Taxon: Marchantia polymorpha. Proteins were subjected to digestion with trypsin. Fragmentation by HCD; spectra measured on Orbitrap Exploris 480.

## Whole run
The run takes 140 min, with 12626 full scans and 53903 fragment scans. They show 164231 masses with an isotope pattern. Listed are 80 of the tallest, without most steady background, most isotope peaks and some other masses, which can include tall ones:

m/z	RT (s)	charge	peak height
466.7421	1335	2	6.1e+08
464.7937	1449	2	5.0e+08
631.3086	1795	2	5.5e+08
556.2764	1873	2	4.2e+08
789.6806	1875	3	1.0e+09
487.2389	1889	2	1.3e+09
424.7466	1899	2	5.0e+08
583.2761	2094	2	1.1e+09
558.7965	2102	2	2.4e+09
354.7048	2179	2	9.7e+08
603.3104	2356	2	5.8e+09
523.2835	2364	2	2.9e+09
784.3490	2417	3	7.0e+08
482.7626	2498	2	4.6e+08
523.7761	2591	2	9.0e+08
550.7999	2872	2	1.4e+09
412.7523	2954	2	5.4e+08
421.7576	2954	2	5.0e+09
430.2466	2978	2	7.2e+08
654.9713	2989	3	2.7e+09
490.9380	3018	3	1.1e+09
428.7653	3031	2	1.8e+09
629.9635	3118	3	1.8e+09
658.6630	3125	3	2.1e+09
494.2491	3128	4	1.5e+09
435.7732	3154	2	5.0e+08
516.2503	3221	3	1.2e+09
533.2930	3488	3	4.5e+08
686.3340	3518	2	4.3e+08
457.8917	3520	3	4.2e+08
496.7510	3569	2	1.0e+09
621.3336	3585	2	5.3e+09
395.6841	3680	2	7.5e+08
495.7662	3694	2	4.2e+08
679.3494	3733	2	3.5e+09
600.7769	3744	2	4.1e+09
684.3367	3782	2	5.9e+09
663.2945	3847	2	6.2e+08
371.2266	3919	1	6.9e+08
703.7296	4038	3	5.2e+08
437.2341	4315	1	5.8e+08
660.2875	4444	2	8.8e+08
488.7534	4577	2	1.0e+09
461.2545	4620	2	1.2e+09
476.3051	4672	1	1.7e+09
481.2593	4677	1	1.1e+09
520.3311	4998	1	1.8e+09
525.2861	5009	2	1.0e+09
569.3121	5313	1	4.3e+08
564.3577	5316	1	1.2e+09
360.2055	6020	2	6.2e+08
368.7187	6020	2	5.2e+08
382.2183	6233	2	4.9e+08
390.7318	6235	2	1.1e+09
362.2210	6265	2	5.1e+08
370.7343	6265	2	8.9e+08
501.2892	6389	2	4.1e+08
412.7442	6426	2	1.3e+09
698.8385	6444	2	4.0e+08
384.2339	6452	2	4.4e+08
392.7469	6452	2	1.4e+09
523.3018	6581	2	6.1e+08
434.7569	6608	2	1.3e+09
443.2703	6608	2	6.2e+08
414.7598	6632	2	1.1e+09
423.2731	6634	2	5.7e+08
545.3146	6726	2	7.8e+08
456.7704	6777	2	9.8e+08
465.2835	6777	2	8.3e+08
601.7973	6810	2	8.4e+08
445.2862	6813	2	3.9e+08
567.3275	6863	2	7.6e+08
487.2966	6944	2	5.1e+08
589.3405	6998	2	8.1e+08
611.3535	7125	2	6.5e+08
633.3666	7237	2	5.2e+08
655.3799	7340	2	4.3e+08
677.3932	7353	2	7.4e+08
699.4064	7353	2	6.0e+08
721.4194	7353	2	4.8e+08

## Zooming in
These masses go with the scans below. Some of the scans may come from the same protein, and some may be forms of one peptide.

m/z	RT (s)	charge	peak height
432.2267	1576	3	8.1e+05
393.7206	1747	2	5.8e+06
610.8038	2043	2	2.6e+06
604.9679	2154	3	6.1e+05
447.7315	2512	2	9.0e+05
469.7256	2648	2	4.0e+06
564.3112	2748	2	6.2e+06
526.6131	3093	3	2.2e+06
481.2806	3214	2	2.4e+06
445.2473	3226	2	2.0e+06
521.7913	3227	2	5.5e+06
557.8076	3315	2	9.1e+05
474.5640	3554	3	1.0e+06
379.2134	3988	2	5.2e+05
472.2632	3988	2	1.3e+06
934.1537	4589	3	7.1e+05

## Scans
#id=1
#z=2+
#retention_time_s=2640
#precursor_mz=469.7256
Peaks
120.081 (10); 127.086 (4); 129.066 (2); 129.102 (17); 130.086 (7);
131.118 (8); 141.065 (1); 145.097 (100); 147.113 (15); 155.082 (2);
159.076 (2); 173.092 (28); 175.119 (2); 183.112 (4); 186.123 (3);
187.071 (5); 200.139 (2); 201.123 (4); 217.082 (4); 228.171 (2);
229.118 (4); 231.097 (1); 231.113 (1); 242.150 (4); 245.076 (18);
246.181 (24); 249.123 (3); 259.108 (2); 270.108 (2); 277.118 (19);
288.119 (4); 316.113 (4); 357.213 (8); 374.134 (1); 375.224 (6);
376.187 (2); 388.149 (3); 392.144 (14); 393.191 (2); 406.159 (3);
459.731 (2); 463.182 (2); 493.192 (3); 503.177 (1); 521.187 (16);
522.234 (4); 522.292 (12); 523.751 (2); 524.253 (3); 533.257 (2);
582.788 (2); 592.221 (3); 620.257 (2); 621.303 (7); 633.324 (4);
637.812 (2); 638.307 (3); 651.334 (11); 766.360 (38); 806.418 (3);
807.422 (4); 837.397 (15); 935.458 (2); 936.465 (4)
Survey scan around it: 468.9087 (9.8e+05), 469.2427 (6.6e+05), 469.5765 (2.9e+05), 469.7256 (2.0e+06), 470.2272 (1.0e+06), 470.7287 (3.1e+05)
Interpreted peaks:
m/z 147.113: y(1)
m/z 246.181: y(2)
m/z 375.224: y(3)
m/z 522.292: y(4)
m/z 651.334: y(5)
m/z 766.360: y(6)
m/z 837.397: y(7)
m/z 173.092: b(2)
m/z 288.119: b(3)
m/z 129.102: y(1)-H2O
m/z 130.086: y(1)-NH3
m/z 228.171: y(2)-H2O
m/z 357.213: y(3)-H2O
m/z 633.324: y(5)-H2O
m/z 155.082: b(2)-H2O
m/z 270.108: b(3)-H2O
m/z 145.097: a(2)
m/z 159.076: internal-AD-CO
m/z 187.071: internal-AD
m/z 201.123: internal-EV-CO
m/z 217.082: internal-DE-CO
m/z 229.118: internal-EV
m/z 245.076: internal-DE
m/z 249.123: internal-EF-CO
m/z 259.108: internal-EF-H2O
m/z 277.118: internal-EF
m/z 316.113: internal-ADE
m/z 374.134: internal-DEF-H2O
m/z 376.187: internal-FEV
m/z 388.149: internal-EFE-H2O
m/z 392.144: internal-DEF
m/z 406.159: internal-EFE
m/z 463.182: internal-ADEF
m/z 521.187: internal-DEFE
m/z 120.081: immonium F
Rank 1: TADEFEVK
Confidence: near certain
From: COP1-interacting protein 7 (AXG93_3544s1010, A0A176VPS5)

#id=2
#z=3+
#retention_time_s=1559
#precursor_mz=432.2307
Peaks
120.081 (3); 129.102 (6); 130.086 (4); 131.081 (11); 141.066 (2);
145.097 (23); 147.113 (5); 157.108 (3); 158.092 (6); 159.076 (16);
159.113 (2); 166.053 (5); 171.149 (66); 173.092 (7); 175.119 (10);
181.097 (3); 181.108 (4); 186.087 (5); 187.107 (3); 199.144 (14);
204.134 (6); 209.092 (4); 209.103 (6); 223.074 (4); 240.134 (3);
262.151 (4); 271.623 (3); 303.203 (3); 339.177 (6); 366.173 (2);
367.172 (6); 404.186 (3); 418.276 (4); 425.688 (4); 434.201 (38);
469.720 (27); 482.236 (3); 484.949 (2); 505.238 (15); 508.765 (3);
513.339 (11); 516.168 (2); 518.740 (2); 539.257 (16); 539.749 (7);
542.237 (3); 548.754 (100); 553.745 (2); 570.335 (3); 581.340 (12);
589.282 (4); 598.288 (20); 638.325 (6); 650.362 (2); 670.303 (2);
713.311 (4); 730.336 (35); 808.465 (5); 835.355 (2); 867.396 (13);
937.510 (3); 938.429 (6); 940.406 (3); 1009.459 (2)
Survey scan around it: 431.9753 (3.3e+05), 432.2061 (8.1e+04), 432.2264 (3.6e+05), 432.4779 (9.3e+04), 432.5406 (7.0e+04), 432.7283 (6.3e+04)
Interpreted peaks:
m/z 147.113: y(1)
m/z 204.134: y(2)
m/z 303.203: y(3)
m/z 513.339: y(5)
m/z 808.465: y(8)
m/z 937.510: y(9)
m/z 173.092: b(2)
m/z 129.102: y(1)-H2O
m/z 130.086: y(1)-NH3
m/z 187.107: y(2)-NH3
m/z 145.097: a(2)
Rank 1: TANAESAHPLVGK
Confidence: very likely
From: Uncharacterized protein (AXG93_412s1300, A0A176VPL9)

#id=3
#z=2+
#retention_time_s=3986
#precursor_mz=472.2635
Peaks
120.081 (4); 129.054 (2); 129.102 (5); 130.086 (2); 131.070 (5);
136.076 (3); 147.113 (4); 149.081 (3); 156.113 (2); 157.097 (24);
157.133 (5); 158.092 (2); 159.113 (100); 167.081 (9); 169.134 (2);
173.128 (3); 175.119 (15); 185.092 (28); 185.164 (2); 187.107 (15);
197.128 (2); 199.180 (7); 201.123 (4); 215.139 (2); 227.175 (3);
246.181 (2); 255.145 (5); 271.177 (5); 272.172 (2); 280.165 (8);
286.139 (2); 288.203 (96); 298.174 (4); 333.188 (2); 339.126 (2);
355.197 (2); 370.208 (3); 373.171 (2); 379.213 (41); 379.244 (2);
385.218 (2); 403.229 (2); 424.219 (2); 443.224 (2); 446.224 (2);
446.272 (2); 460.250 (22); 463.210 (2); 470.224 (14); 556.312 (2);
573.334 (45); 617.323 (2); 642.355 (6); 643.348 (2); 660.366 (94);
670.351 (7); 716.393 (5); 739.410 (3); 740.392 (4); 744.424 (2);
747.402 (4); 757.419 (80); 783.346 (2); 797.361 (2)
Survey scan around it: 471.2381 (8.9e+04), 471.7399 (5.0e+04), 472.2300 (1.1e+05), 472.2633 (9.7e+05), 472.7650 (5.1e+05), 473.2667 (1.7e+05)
Interpreted peaks:
m/z 175.119: y(1)
m/z 288.203: y(2)
m/z 403.229: y(3)
m/z 460.250: y(4)
m/z 573.334: y(5)
m/z 660.366: y(6)
m/z 757.419: y(7)
m/z 379.213: y(7)(2+)
m/z 187.107: b(2)
m/z 158.092: y(1)-NH3
m/z 271.177: y(2)-NH3
m/z 385.218: y(3)-H2O
m/z 443.224: y(4)-NH3
m/z 556.312: y(5)-NH3
m/z 642.355: y(6)-H2O
m/z 739.410: y(7)-H2O
m/z 740.392: y(7)-NH3
m/z 370.208: y(7)-H2O(2+)
m/z 159.113: a(2)
m/z 157.097: internal-PS-CO
m/z 167.081: internal-PS-H2O
m/z 169.134: internal-VP-CO
m/z 173.128: internal-SL-CO
m/z 185.092: internal-PS
m/z 197.128: internal-VP
m/z 201.123: internal-SL
m/z 280.165: internal-PSL-H2O
m/z 286.139: internal-LGD
m/z 298.174: internal-PSL
m/z 355.197: internal-PSLG
m/z 373.171: internal-SLGD
m/z 470.224: internal-PSLGD
Rank 1: SVPSLGDLR
Confidence: near certain
From: COP1-interacting protein 7 (AXG93_3544s1010, A0A176VPS5)

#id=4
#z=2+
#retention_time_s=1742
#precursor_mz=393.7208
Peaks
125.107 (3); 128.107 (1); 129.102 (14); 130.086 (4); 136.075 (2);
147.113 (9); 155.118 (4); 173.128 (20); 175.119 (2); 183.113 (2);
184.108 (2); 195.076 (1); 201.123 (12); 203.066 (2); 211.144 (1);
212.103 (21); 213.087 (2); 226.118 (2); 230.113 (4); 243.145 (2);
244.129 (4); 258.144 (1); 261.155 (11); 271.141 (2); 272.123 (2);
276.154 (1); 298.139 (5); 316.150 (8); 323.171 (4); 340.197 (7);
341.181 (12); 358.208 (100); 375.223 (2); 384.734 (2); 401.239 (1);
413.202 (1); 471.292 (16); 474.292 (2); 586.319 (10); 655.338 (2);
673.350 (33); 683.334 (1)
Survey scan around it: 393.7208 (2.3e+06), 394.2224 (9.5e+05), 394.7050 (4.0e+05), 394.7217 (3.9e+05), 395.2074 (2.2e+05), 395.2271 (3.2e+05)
Interpreted peaks:
m/z 147.113: y(1)
m/z 261.155: y(2)
m/z 358.208: y(3)
m/z 471.292: y(4)
m/z 586.319: y(5)
m/z 673.350: y(6)
m/z 201.123: b(2)
m/z 316.150: b(3)
m/z 129.102: y(1)-H2O
m/z 130.086: y(1)-NH3
m/z 243.145: y(2)-H2O
m/z 244.129: y(2)-NH3
m/z 340.197: y(3)-H2O
m/z 341.181: y(3)-NH3
m/z 655.338: y(6)-H2O
m/z 183.113: b(2)-H2O
m/z 298.139: b(3)-H2O
m/z 173.128: a(2)
m/z 184.108: internal-PN-CO
m/z 203.066: internal-SD
m/z 211.144: internal-IP
m/z 212.103: internal-PN
m/z 413.202: internal-SDIP
Rank 1: LSDIPNK
Confidence: near certain
From: COP1-interacting protein 7 (AXG93_3544s1010, A0A176VPS5)

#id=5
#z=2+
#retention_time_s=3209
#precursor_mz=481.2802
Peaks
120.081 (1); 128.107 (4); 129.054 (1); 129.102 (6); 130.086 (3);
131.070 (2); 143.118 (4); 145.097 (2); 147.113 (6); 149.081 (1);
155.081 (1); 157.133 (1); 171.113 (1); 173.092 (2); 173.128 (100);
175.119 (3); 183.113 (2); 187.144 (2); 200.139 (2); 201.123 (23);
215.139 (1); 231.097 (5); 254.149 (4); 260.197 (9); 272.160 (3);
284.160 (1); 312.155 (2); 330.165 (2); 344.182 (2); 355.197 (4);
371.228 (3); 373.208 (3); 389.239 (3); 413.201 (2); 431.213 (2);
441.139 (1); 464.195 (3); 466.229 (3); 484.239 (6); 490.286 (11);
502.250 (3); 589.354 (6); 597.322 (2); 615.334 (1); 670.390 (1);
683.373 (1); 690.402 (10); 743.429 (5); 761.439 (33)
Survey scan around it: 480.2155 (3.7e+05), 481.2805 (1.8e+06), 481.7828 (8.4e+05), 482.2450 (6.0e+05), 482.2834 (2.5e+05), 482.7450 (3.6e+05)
Interpreted peaks:
m/z 147.113: y(1)
m/z 260.197: y(2)
m/z 389.239: y(3)
m/z 490.286: y(4)
m/z 589.354: y(5)
m/z 690.402: y(6)
m/z 761.439: y(7)
m/z 201.123: b(2)
m/z 272.160: b(3)
m/z 373.208: b(4)
m/z 129.102: y(1)-H2O
m/z 130.086: y(1)-NH3
m/z 371.228: y(3)-H2O
m/z 743.429: y(7)-H2O
m/z 183.113: b(2)-H2O
m/z 254.149: b(3)-H2O
m/z 355.197: b(4)-H2O
m/z 173.128: a(2)
m/z 145.097: internal-AT-CO
m/z 155.081: internal-AT-H2O
m/z 173.092: internal-AT
m/z 231.097: internal-TE
m/z 312.155: internal-VTE-H2O
m/z 330.165: internal-VTE
m/z 344.182: internal-TEL
m/z 431.213: internal-TVTE
Rank 1: SIATVTELK
Confidence: near certain
From: COP1-interacting protein 7 (AXG93_3544s1010, A0A176VPS5)

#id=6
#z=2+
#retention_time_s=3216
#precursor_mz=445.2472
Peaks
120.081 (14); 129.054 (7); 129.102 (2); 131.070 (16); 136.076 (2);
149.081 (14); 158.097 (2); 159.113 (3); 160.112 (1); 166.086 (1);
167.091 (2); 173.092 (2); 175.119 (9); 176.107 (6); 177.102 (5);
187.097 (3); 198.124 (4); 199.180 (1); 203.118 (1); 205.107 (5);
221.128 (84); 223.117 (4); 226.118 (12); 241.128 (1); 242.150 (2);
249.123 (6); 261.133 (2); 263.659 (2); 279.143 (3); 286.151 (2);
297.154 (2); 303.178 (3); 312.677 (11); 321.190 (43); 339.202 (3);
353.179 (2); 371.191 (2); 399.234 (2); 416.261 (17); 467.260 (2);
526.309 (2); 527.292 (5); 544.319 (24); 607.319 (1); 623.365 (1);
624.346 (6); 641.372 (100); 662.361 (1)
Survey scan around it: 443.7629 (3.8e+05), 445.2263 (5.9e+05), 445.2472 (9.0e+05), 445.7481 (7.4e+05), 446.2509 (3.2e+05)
Interpreted peaks:
m/z 175.119: y(1)
m/z 303.178: y(2)
m/z 416.261: y(3)
m/z 544.319: y(4)
m/z 641.372: y(5)
m/z 321.190: y(5)(2+)
m/z 249.123: b(2)
m/z 286.151: y(2)-NH3
m/z 399.234: y(3)-NH3
m/z 526.309: y(4)-H2O
m/z 527.292: y(4)-NH3
m/z 624.346: y(5)-NH3
m/z 312.677: y(5)-NH3(2+)
m/z 221.128: a(2)
m/z 198.124: internal-PQ-CO
m/z 226.118: internal-PQ
m/z 242.150: internal-QL
m/z 339.202: internal-PQL
m/z 467.260: internal-PQLQ
m/z 120.081: immonium F
Rank 1: TFPQLQR
Confidence: near certain
From: COP1-interacting protein 7 (AXG93_3544s1010, A0A176VPS5)

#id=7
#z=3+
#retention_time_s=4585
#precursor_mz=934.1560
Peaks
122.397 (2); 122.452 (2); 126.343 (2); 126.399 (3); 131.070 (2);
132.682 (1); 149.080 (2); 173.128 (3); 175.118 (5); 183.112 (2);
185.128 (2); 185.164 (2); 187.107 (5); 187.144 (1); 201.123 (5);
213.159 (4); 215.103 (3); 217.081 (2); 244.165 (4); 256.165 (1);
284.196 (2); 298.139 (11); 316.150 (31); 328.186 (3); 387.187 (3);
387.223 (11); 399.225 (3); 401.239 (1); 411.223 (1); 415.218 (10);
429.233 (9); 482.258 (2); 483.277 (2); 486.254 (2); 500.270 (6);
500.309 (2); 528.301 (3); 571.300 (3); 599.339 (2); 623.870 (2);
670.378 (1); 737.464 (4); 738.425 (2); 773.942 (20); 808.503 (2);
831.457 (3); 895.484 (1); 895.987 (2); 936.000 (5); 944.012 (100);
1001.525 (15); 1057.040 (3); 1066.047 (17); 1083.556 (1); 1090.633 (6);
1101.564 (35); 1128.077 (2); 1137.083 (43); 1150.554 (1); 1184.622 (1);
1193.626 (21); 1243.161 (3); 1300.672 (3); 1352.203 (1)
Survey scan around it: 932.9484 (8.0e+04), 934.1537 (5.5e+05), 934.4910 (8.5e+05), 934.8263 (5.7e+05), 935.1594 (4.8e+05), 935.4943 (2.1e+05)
Interpreted peaks:
m/z 175.118: y(1)
m/z 737.464: y(7)
m/z 808.503: y(8)
m/z 1090.633: y(11)
m/z 623.870: y(12)(2+)
m/z 738.425: y(14)(2+)
m/z 773.942: y(15)(2+)
m/z 831.457: y(16)(2+)
m/z 895.484: y(17)(2+)
m/z 944.012: y(18)(2+)
m/z 1001.525: y(19)(2+)
m/z 1066.047: y(20)(2+)
m/z 1101.564: y(21)(2+)
m/z 1137.083: y(22)(2+)
m/z 1193.626: y(23)(2+)
m/z 1243.161: y(24)(2+)
m/z 1300.672: y(25)(2+)
m/z 201.123: b(2)
m/z 316.150: b(3)
m/z 415.218: b(4)
m/z 528.301: b(5)
m/z 599.339: b(6)
m/z 670.378: b(7)
m/z 1057.040: y(20)-H2O(2+)
m/z 1128.077: y(22)-H2O(2+)
m/z 1184.622: y(23)-H2O(2+)
m/z 183.112: b(2)-H2O
m/z 298.139: b(3)-H2O
m/z 173.128: a(2)
m/z 387.223: a(4)
m/z 500.309: a(5)
m/z 185.128: internal-LA
m/z 185.164: internal-VL-CO
m/z 187.107: internal-DV-CO
m/z 213.159: internal-VL
m/z 215.103: internal-DV
m/z 217.081: internal-TD
m/z 256.165: internal-LAA
m/z 284.196: internal-VLA
m/z 328.186: internal-DVL
m/z 399.225: internal-DVLA
m/z 429.233: internal-TDVL
m/z 895.987: y(17)(2+)+i
Rank 1: VTDVLAAEDPQDATQRPANAPGPVVIR
Confidence: near certain
From: COP1-interacting protein 7 (AXG93_3544s1010, A0A176VPS5)

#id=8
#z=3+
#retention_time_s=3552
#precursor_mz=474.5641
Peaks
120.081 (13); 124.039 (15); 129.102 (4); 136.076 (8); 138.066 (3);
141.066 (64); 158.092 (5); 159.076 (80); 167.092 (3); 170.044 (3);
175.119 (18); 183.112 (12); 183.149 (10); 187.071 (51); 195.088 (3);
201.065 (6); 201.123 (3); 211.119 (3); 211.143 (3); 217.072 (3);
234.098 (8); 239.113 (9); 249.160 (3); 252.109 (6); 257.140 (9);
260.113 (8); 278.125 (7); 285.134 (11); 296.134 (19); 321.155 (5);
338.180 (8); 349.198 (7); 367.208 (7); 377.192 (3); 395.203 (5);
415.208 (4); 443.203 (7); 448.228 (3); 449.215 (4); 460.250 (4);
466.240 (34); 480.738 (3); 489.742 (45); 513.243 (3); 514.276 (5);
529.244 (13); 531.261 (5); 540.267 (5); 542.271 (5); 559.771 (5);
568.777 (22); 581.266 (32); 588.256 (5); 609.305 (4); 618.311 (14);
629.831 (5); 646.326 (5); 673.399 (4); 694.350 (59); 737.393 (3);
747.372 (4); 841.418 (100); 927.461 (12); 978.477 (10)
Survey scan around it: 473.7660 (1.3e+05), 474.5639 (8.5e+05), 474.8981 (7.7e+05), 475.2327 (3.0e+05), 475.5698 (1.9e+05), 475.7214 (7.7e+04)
Interpreted peaks:
m/z 175.119: y(1)
m/z 338.180: y(2)
m/z 581.266: b(5)
m/z 694.350: b(6)
m/z 841.418: b(7)
m/z 158.092: y(1)-NH3
m/z 321.155: y(2)-NH3
m/z 239.113: a(2)
m/z 296.134: a(3)
m/z 120.081: immonium F
m/z 136.076: immonium Y
Rank 1: EHGKELFGDAYR
Confidence: long shot
Runners-up: EHGKELFDGAYR (long shot)
These differ by one swap of neighbours.
From: 2-carboxy-D-arabinitol-1-phosphatase (AXG93_1040s1270, A0A176VG83), if the peptide is right

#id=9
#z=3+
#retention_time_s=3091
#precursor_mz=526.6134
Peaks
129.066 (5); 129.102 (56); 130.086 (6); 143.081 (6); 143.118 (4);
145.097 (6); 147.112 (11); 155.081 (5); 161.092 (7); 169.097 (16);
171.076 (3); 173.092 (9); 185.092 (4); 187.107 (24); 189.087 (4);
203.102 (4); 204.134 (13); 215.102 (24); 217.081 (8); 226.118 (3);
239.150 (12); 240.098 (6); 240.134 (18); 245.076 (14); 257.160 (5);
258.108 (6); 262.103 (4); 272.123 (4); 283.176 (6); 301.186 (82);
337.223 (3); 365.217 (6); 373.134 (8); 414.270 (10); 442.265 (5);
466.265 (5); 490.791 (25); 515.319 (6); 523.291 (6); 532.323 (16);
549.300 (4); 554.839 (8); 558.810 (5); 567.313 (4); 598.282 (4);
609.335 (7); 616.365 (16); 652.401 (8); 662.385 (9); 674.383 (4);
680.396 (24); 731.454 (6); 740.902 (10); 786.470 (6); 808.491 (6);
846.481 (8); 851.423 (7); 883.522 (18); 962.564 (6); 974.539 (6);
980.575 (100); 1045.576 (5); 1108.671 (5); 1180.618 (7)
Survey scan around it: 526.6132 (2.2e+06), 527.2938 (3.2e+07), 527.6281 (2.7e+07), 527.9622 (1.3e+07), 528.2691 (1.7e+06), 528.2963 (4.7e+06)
Interpreted peaks:
m/z 532.323: y(4)
m/z 731.454: y(6)
m/z 846.481: y(7)
m/z 974.539: y(8)
m/z 1045.576: y(9)
m/z 523.291: y(9)(2+)
m/z 558.810: y(10)(2+)
m/z 609.335: y(11)(2+)
m/z 189.087: b(2)
m/z 171.076: b(2)-H2O
m/z 272.123: b(3)-H2O
m/z 161.092: a(2)
Rank 1: STTATAAQDAKPFLR
Confidence: very likely
From: COP1-interacting protein 7 (AXG93_3544s1010, A0A176VPS5)
Probably co-isolated: VDEQKPPGITTLPGK (3+), giving y(1) 147.112, y(2) 204.134, b(2) 215.102, y(3) 301.186, y(4) 414.270, y(5) 515.319, y(6) 616.365, y(8) 786.470, b(8) 851.423, y(9) 883.522, y(10) 980.575, y(11) 1108.671

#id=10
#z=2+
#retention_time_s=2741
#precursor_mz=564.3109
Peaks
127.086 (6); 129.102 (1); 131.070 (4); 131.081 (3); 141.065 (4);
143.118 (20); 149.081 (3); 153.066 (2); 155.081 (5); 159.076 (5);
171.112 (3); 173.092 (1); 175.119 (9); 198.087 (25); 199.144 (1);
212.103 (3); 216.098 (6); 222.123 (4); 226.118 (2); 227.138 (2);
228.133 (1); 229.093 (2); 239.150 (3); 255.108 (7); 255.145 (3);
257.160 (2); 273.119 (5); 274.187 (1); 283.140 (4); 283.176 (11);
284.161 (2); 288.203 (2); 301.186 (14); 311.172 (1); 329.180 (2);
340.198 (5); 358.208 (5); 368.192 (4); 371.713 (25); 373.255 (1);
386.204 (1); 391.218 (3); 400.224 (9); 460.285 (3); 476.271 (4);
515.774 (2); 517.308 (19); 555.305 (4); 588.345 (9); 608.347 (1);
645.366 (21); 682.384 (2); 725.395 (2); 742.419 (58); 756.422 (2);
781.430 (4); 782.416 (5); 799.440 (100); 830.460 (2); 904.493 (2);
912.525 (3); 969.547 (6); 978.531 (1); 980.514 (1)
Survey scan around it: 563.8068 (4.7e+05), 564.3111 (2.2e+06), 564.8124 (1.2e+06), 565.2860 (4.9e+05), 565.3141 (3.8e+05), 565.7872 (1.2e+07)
Interpreted peaks:
m/z 175.119: y(1)
m/z 274.187: y(2)
m/z 373.255: y(3)
m/z 460.285: y(4)
m/z 517.308: y(5)
m/z 588.345: y(6)
m/z 645.366: y(7)
m/z 742.419: y(8)
m/z 371.713: y(8)(2+)
m/z 799.440: y(9)
m/z 400.224: y(9)(2+)
m/z 912.525: y(10)
m/z 969.547: y(11)
m/z 159.076: b(2)
m/z 216.098: b(3)
m/z 329.180: b(4)
m/z 386.204: b(5)
m/z 257.160: y(2)-NH3
m/z 725.395: y(8)-NH3
m/z 781.430: y(9)-H2O
m/z 782.416: y(9)-NH3
m/z 391.218: y(9)-H2O(2+)
m/z 476.271: y(11)-H2O(2+)
m/z 141.065: b(2)-H2O
m/z 198.087: b(3)-H2O
m/z 311.172: b(4)-H2O
m/z 368.192: b(5)-H2O
m/z 131.081: a(2)
m/z 301.186: a(4)
m/z 358.208: a(5)
m/z 555.305: precursor-H2O(2+)
m/z 127.086: internal-GP-CO
m/z 143.118: internal-GI-CO
m/z 155.081: internal-GP
m/z 171.112: internal-GI
m/z 199.144: internal-VV
m/z 212.103: internal-GPG
m/z 226.118: internal-PGA
m/z 228.133: internal-GIG
m/z 273.119: internal-GAGS
m/z 283.140: internal-GPGA
Rank 1: GTGIGPGAGSVVR
Confidence: near certain
From: COP1-interacting protein 7 (AXG93_3544s1010, A0A176VPS5)

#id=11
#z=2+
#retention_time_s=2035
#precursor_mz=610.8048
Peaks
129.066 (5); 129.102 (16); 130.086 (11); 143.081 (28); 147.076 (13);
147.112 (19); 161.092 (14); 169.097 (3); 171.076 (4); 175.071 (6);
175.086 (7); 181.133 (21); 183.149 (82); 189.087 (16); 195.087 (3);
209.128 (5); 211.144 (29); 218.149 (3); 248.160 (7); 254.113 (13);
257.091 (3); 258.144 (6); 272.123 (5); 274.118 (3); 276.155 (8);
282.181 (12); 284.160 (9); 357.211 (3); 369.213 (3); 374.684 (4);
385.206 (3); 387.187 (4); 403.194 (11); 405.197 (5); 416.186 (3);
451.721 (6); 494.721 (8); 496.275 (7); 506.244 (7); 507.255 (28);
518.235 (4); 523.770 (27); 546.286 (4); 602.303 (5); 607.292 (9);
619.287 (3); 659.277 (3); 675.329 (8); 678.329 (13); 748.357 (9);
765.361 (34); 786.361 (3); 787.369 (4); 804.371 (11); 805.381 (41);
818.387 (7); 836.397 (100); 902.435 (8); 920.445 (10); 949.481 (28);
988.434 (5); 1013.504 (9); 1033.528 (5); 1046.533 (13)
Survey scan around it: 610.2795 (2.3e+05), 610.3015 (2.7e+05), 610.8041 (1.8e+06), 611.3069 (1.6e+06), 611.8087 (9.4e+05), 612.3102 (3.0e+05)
Interpreted peaks:
m/z 147.112: y(1)
m/z 276.155: y(2)
m/z 405.197: y(3)
m/z 506.244: y(4)
m/z 607.292: y(5)
m/z 678.329: y(6)
m/z 765.361: y(7)
m/z 836.397: y(8)
m/z 949.481: y(9)
m/z 1046.533: y(10)
m/z 523.770: y(10)(2+)
m/z 175.071: b(2)
m/z 272.123: b(3)
m/z 385.206: b(4)
m/z 129.102: y(1)-H2O
m/z 130.086: y(1)-NH3
m/z 258.144: y(2)-H2O
m/z 387.187: y(3)-H2O
m/z 818.387: y(8)-H2O
m/z 254.113: b(3)-H2O
m/z 147.076: a(2)
m/z 357.211: a(4)
m/z 183.149: internal-PI-CO
m/z 211.144: internal-PI
m/z 282.181: internal-PIA
m/z 369.213: internal-SPIA
Rank 1: SSPIASATTEEK
Confidence: near certain
From: COP1-interacting protein 7 (AXG93_3544s1010, A0A176VPS5)

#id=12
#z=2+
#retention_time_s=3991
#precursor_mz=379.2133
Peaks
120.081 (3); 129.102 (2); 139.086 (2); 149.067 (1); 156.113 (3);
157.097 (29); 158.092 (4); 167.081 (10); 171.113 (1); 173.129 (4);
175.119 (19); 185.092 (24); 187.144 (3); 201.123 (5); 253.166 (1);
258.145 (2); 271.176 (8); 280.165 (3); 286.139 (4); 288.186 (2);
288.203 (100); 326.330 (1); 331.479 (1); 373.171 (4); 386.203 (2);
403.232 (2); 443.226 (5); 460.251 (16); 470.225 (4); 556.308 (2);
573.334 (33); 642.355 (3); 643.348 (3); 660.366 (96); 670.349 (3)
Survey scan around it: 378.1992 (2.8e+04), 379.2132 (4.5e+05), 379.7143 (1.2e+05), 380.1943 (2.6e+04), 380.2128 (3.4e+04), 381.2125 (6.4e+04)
Compared with scan 3, the neutral mass is about 186.10 Da lighter. The two peak together, so the shorter may have broken off the longer in the ion source. Recurring here: scan 3's y(1), y(2), y(3), y(4), y(5) and y(6).
Interpreted peaks:
m/z 175.119: y(1)
m/z 288.203: y(2)
m/z 403.232: y(3)
m/z 460.251: y(4)
m/z 573.334: y(5)
m/z 660.366: y(6)
m/z 185.092: b(2)
m/z 470.225: b(5)
m/z 158.092: y(1)-NH3
m/z 271.176: y(2)-NH3
m/z 386.203: y(3)-NH3
m/z 443.226: y(4)-NH3
m/z 556.308: y(5)-NH3
m/z 642.355: y(6)-H2O
m/z 167.081: b(2)-H2O
m/z 280.165: b(3)-H2O
m/z 157.097: a(2)
m/z 171.113: internal-LG
m/z 173.129: internal-SL-CO
m/z 201.123: internal-SL
m/z 258.145: internal-SLG
m/z 286.139: internal-LGD
m/z 373.171: internal-SLGD
Rank 1: PSLGDLR
Confidence: near certain
From: COP1-interacting protein 7 (AXG93_3544s1010, A0A176VPS5)

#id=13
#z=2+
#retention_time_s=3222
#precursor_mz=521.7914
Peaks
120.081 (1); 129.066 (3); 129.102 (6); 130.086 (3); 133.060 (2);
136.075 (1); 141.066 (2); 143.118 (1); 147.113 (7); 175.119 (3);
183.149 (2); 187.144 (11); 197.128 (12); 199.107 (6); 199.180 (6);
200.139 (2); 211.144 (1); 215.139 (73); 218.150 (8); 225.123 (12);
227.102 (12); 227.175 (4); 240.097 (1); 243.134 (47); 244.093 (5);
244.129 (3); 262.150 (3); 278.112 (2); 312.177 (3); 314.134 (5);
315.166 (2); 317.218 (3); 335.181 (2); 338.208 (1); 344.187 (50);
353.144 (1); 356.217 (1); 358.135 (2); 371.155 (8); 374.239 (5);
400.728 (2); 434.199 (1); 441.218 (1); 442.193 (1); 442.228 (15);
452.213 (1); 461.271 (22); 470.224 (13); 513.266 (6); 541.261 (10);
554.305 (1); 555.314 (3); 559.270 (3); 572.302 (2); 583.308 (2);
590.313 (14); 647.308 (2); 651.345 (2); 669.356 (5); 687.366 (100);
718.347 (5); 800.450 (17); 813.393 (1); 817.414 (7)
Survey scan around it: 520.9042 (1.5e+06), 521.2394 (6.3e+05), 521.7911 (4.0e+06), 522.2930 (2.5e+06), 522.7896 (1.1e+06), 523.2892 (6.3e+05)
Interpreted peaks:
m/z 147.113: y(1)
m/z 218.150: y(2)
m/z 317.218: y(3)
m/z 374.239: y(4)
m/z 461.271: y(5)
m/z 590.313: y(6)
m/z 687.366: y(7)
m/z 344.187: y(7)(2+)
m/z 800.450: y(8)
m/z 400.728: y(8)(2+)
m/z 243.134: b(2)
m/z 356.217: b(3)
m/z 129.102: y(1)-H2O
m/z 130.086: y(1)-NH3
m/z 200.139: y(2)-H2O
m/z 572.302: y(6)-H2O
m/z 335.181: y(7)-H2O(2+)
m/z 225.123: b(2)-H2O
m/z 338.208: b(3)-H2O
m/z 215.139: a(2)
m/z 183.149: internal-LP-CO
m/z 199.107: internal-PE-CO
m/z 211.144: internal-LP
m/z 227.102: internal-PE
m/z 244.129: internal-SGV
m/z 314.134: internal-PES
m/z 315.166: internal-SGVA
m/z 371.155: internal-PESG
m/z 470.224: internal-PESGV
m/z 541.261: internal-PESGVA
Rank 1: ELLPESGVAK
Confidence: near certain
From: COP1-interacting protein 7 (AXG93_3544s1010, A0A176VPS5)
Probably co-isolated: LLVANVGDSR (2+), giving y(1) 175.119, b(2) 227.175, y(2) 262.150, y(4) 434.199, y(6) 647.308, y(7) 718.347, y(8) 817.414

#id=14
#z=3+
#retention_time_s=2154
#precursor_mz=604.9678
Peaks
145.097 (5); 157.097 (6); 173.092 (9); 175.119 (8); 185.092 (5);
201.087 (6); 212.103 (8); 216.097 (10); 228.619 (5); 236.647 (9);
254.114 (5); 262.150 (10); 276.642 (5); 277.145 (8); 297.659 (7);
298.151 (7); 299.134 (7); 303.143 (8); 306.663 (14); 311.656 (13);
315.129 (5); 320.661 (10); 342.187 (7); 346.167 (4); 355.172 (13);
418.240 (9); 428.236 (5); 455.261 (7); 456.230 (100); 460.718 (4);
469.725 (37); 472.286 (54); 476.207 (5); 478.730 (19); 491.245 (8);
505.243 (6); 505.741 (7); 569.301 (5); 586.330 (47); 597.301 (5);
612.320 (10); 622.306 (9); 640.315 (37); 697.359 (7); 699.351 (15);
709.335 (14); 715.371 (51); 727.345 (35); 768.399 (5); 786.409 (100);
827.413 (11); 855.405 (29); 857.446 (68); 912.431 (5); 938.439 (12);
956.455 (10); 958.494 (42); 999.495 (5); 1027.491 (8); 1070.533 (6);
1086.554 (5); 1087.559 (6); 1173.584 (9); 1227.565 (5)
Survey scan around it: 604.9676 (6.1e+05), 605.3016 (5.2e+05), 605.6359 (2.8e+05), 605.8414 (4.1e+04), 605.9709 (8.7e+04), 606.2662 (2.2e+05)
Interpreted peaks:
m/z 175.119: y(1)
m/z 262.150: y(2)
m/z 472.286: y(4)
m/z 236.647: y(4)(2+)
m/z 586.330: y(5)
m/z 715.371: y(6)
m/z 786.409: y(7)
m/z 857.446: y(8)
m/z 958.494: y(9)
m/z 1086.554: y(10)
m/z 1173.584: y(11)
m/z 491.245: y(14)(3+)
m/z 342.187: b(3)
m/z 456.230: b(4)
m/z 228.619: b(4)(2+)
m/z 277.145: b(5)(2+)
m/z 640.315: b(6)
m/z 320.661: b(6)(2+)
m/z 727.345: b(7)
m/z 855.405: b(8)
m/z 956.455: b(9)
m/z 478.730: b(9)(2+)
m/z 1027.491: b(10)
m/z 1227.565: b(12)
m/z 455.261: y(4)-NH3
m/z 569.301: y(5)-NH3
m/z 697.359: y(6)-H2O
m/z 768.399: y(7)-H2O
m/z 622.306: b(6)-H2O
m/z 311.656: b(6)-H2O(2+)
m/z 709.335: b(7)-H2O
m/z 355.172: b(7)-H2O(2+)
m/z 938.439: b(9)-H2O
m/z 469.725: b(9)-H2O(2+)
m/z 505.243: b(10)-H2O(2+)
m/z 428.236: a(4)
m/z 612.320: a(6)
m/z 699.351: a(7)
m/z 827.413: a(8)
m/z 999.495: a(10)
m/z 145.097: internal-TA-CO
m/z 157.097: internal-PS-CO
m/z 173.092: internal-TA
m/z 185.092: internal-PS
m/z 201.087: internal-AE
m/z 212.103: internal-NP
m/z 216.097: internal-SQ
m/z 299.134: internal-NPS
m/z 315.129: internal-AEN
m/z 505.741: b(10)-H2O(2+)+i
m/z 1087.559: y(10)+i
Rank 1: RGQNPSSQTAAENPLSR
Confidence: near certain
From: COP1-interacting protein 7 (AXG93_3544s1010, A0A176VPS5)

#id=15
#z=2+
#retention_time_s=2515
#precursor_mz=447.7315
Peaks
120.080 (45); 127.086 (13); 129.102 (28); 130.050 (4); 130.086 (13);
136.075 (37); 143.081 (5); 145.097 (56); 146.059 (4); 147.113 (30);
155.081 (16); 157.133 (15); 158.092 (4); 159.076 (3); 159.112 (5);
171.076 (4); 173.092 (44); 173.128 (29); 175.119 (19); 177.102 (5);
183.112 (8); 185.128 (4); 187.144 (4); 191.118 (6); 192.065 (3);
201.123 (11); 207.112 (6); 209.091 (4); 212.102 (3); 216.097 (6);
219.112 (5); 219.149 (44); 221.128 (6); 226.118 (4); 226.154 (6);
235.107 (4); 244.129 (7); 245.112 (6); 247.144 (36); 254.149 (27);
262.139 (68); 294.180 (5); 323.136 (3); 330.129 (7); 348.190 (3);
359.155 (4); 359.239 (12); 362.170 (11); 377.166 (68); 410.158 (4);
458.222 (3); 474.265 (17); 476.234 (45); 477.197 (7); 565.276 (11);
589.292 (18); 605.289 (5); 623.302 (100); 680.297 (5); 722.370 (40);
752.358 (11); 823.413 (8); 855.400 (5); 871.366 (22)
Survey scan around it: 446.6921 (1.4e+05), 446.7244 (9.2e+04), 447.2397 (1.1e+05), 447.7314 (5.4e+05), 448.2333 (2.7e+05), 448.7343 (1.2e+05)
Interpreted peaks:
m/z 147.113: y(1)
m/z 262.139: y(2)
m/z 377.166: y(3)
m/z 476.234: y(4)
m/z 623.302: y(5)
m/z 722.370: y(6)
m/z 823.413: y(7)
m/z 173.092: b(2)
m/z 129.102: y(1)-H2O
m/z 130.086: y(1)-NH3
m/z 244.129: y(2)-H2O
m/z 245.112: y(2)-NH3
m/z 359.155: y(3)-H2O
m/z 458.222: y(4)-H2O
m/z 605.289: y(5)-H2O
m/z 155.081: b(2)-H2O
m/z 254.149: b(3)-H2O
m/z 145.097: a(2)
m/z 173.128: internal-TV-CO
m/z 183.112: internal-TV-H2O
m/z 201.123: internal-TV
m/z 219.149: internal-VF-CO
m/z 247.144: internal-VF
m/z 330.129: internal-VDD
m/z 348.190: internal-TVF
m/z 362.170: internal-FVD
m/z 477.197: internal-FVDD
m/z 120.080: immonium F
Rank 1: ATVFVDDK
Confidence: near certain
From: COP1-interacting protein 7 (AXG93_3544s1010, A0A176VPS5)

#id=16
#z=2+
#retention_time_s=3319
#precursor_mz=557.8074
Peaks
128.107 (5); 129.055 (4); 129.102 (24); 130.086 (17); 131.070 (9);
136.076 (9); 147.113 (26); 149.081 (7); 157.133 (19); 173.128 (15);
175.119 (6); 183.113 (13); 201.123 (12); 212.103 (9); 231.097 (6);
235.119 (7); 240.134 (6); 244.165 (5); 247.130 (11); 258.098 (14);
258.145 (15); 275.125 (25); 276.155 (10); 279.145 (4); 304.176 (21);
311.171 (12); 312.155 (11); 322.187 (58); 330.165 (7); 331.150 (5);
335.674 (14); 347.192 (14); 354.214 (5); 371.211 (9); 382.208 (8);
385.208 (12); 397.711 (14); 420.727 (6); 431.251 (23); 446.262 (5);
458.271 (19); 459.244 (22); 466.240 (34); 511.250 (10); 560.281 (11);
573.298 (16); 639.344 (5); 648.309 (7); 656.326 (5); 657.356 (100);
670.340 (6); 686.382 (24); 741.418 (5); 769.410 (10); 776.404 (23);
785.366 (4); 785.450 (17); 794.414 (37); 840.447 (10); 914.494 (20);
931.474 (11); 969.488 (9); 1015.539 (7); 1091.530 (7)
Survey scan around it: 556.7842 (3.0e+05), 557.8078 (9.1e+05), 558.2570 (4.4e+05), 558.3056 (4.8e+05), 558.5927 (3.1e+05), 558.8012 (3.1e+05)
Interpreted peaks:
m/z 175.119: y(1)
m/z 458.271: y(4)
m/z 573.298: y(5)
m/z 686.382: y(6)
m/z 785.450: y(7)
m/z 914.494: y(8)
m/z 1015.539: y(9)
m/z 201.123: b(2)
m/z 330.165: b(3)
m/z 354.214: y(3)-NH3
m/z 183.113: b(2)-H2O
m/z 312.155: b(3)-H2O
m/z 173.128: a(2)
Rank 1: VTEVLDSPVR
Confidence: near certain
From: COP1-interacting protein 7 (AXG93_3544s1010, A0A176VPS5)

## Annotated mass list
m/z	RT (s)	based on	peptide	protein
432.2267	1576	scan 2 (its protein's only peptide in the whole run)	TANAESAHPLVGK	Uncharacterized protein (A0A176VPL9) (rests on one peptide)
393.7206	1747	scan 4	LSDIPNK	COP1-interacting protein 7 (A0A176VPS5)
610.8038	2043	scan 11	SSPIASATTEEK	COP1-interacting protein 7 (A0A176VPS5)
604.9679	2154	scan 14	RGQNPSSQTAAENPLSR	COP1-interacting protein 7 (A0A176VPS5)
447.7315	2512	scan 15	ATVFVDDK	COP1-interacting protein 7 (A0A176VPS5)
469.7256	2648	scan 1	TADEFEVK	COP1-interacting protein 7 (A0A176VPS5)
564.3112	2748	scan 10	GTGIGPGAGSVVR	COP1-interacting protein 7 (A0A176VPS5)
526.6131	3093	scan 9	STTATAAQDAKPFLR	COP1-interacting protein 7 (A0A176VPS5)
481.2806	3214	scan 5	SIATVTELK	COP1-interacting protein 7 (A0A176VPS5)
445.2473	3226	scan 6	TFPQLQR	COP1-interacting protein 7 (A0A176VPS5)
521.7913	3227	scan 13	ELLPESGVAK	COP1-interacting protein 7 (A0A176VPS5)
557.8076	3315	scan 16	VTEVLDSPVR	COP1-interacting protein 7 (A0A176VPS5)
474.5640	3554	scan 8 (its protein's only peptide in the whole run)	EHGKELFGDAYR (only a guess)	2-carboxy-D-arabinitol-1-phosphatase (A0A176VG83), if the peptide is right (rests on one peptide)
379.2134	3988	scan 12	PSLGDLR	COP1-interacting protein 7 (A0A176VPS5)
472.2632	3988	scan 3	SVPSLGDLR	COP1-interacting protein 7 (A0A176VPS5)
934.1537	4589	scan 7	VTDVLAAEDPQDATQRPANAPGPVVIR	COP1-interacting protein 7 (A0A176VPS5)

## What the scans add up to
- Scans 1, 3, 4, 5, 6, 7, 9, 10, 11, 12, 13, 14, 15 and 16: 14 peptides of COP1-interacting protein 7 (AXG93_3544s1010, A0A176VPS5). These scans cover residues 1335-1360, 1416-1423, 1433-1441, 1461-1470, 1475-1489, 1491-1503, 1556-1594, 1652-1669, 1766-1772 and 1855-1861 of its 1965 residues.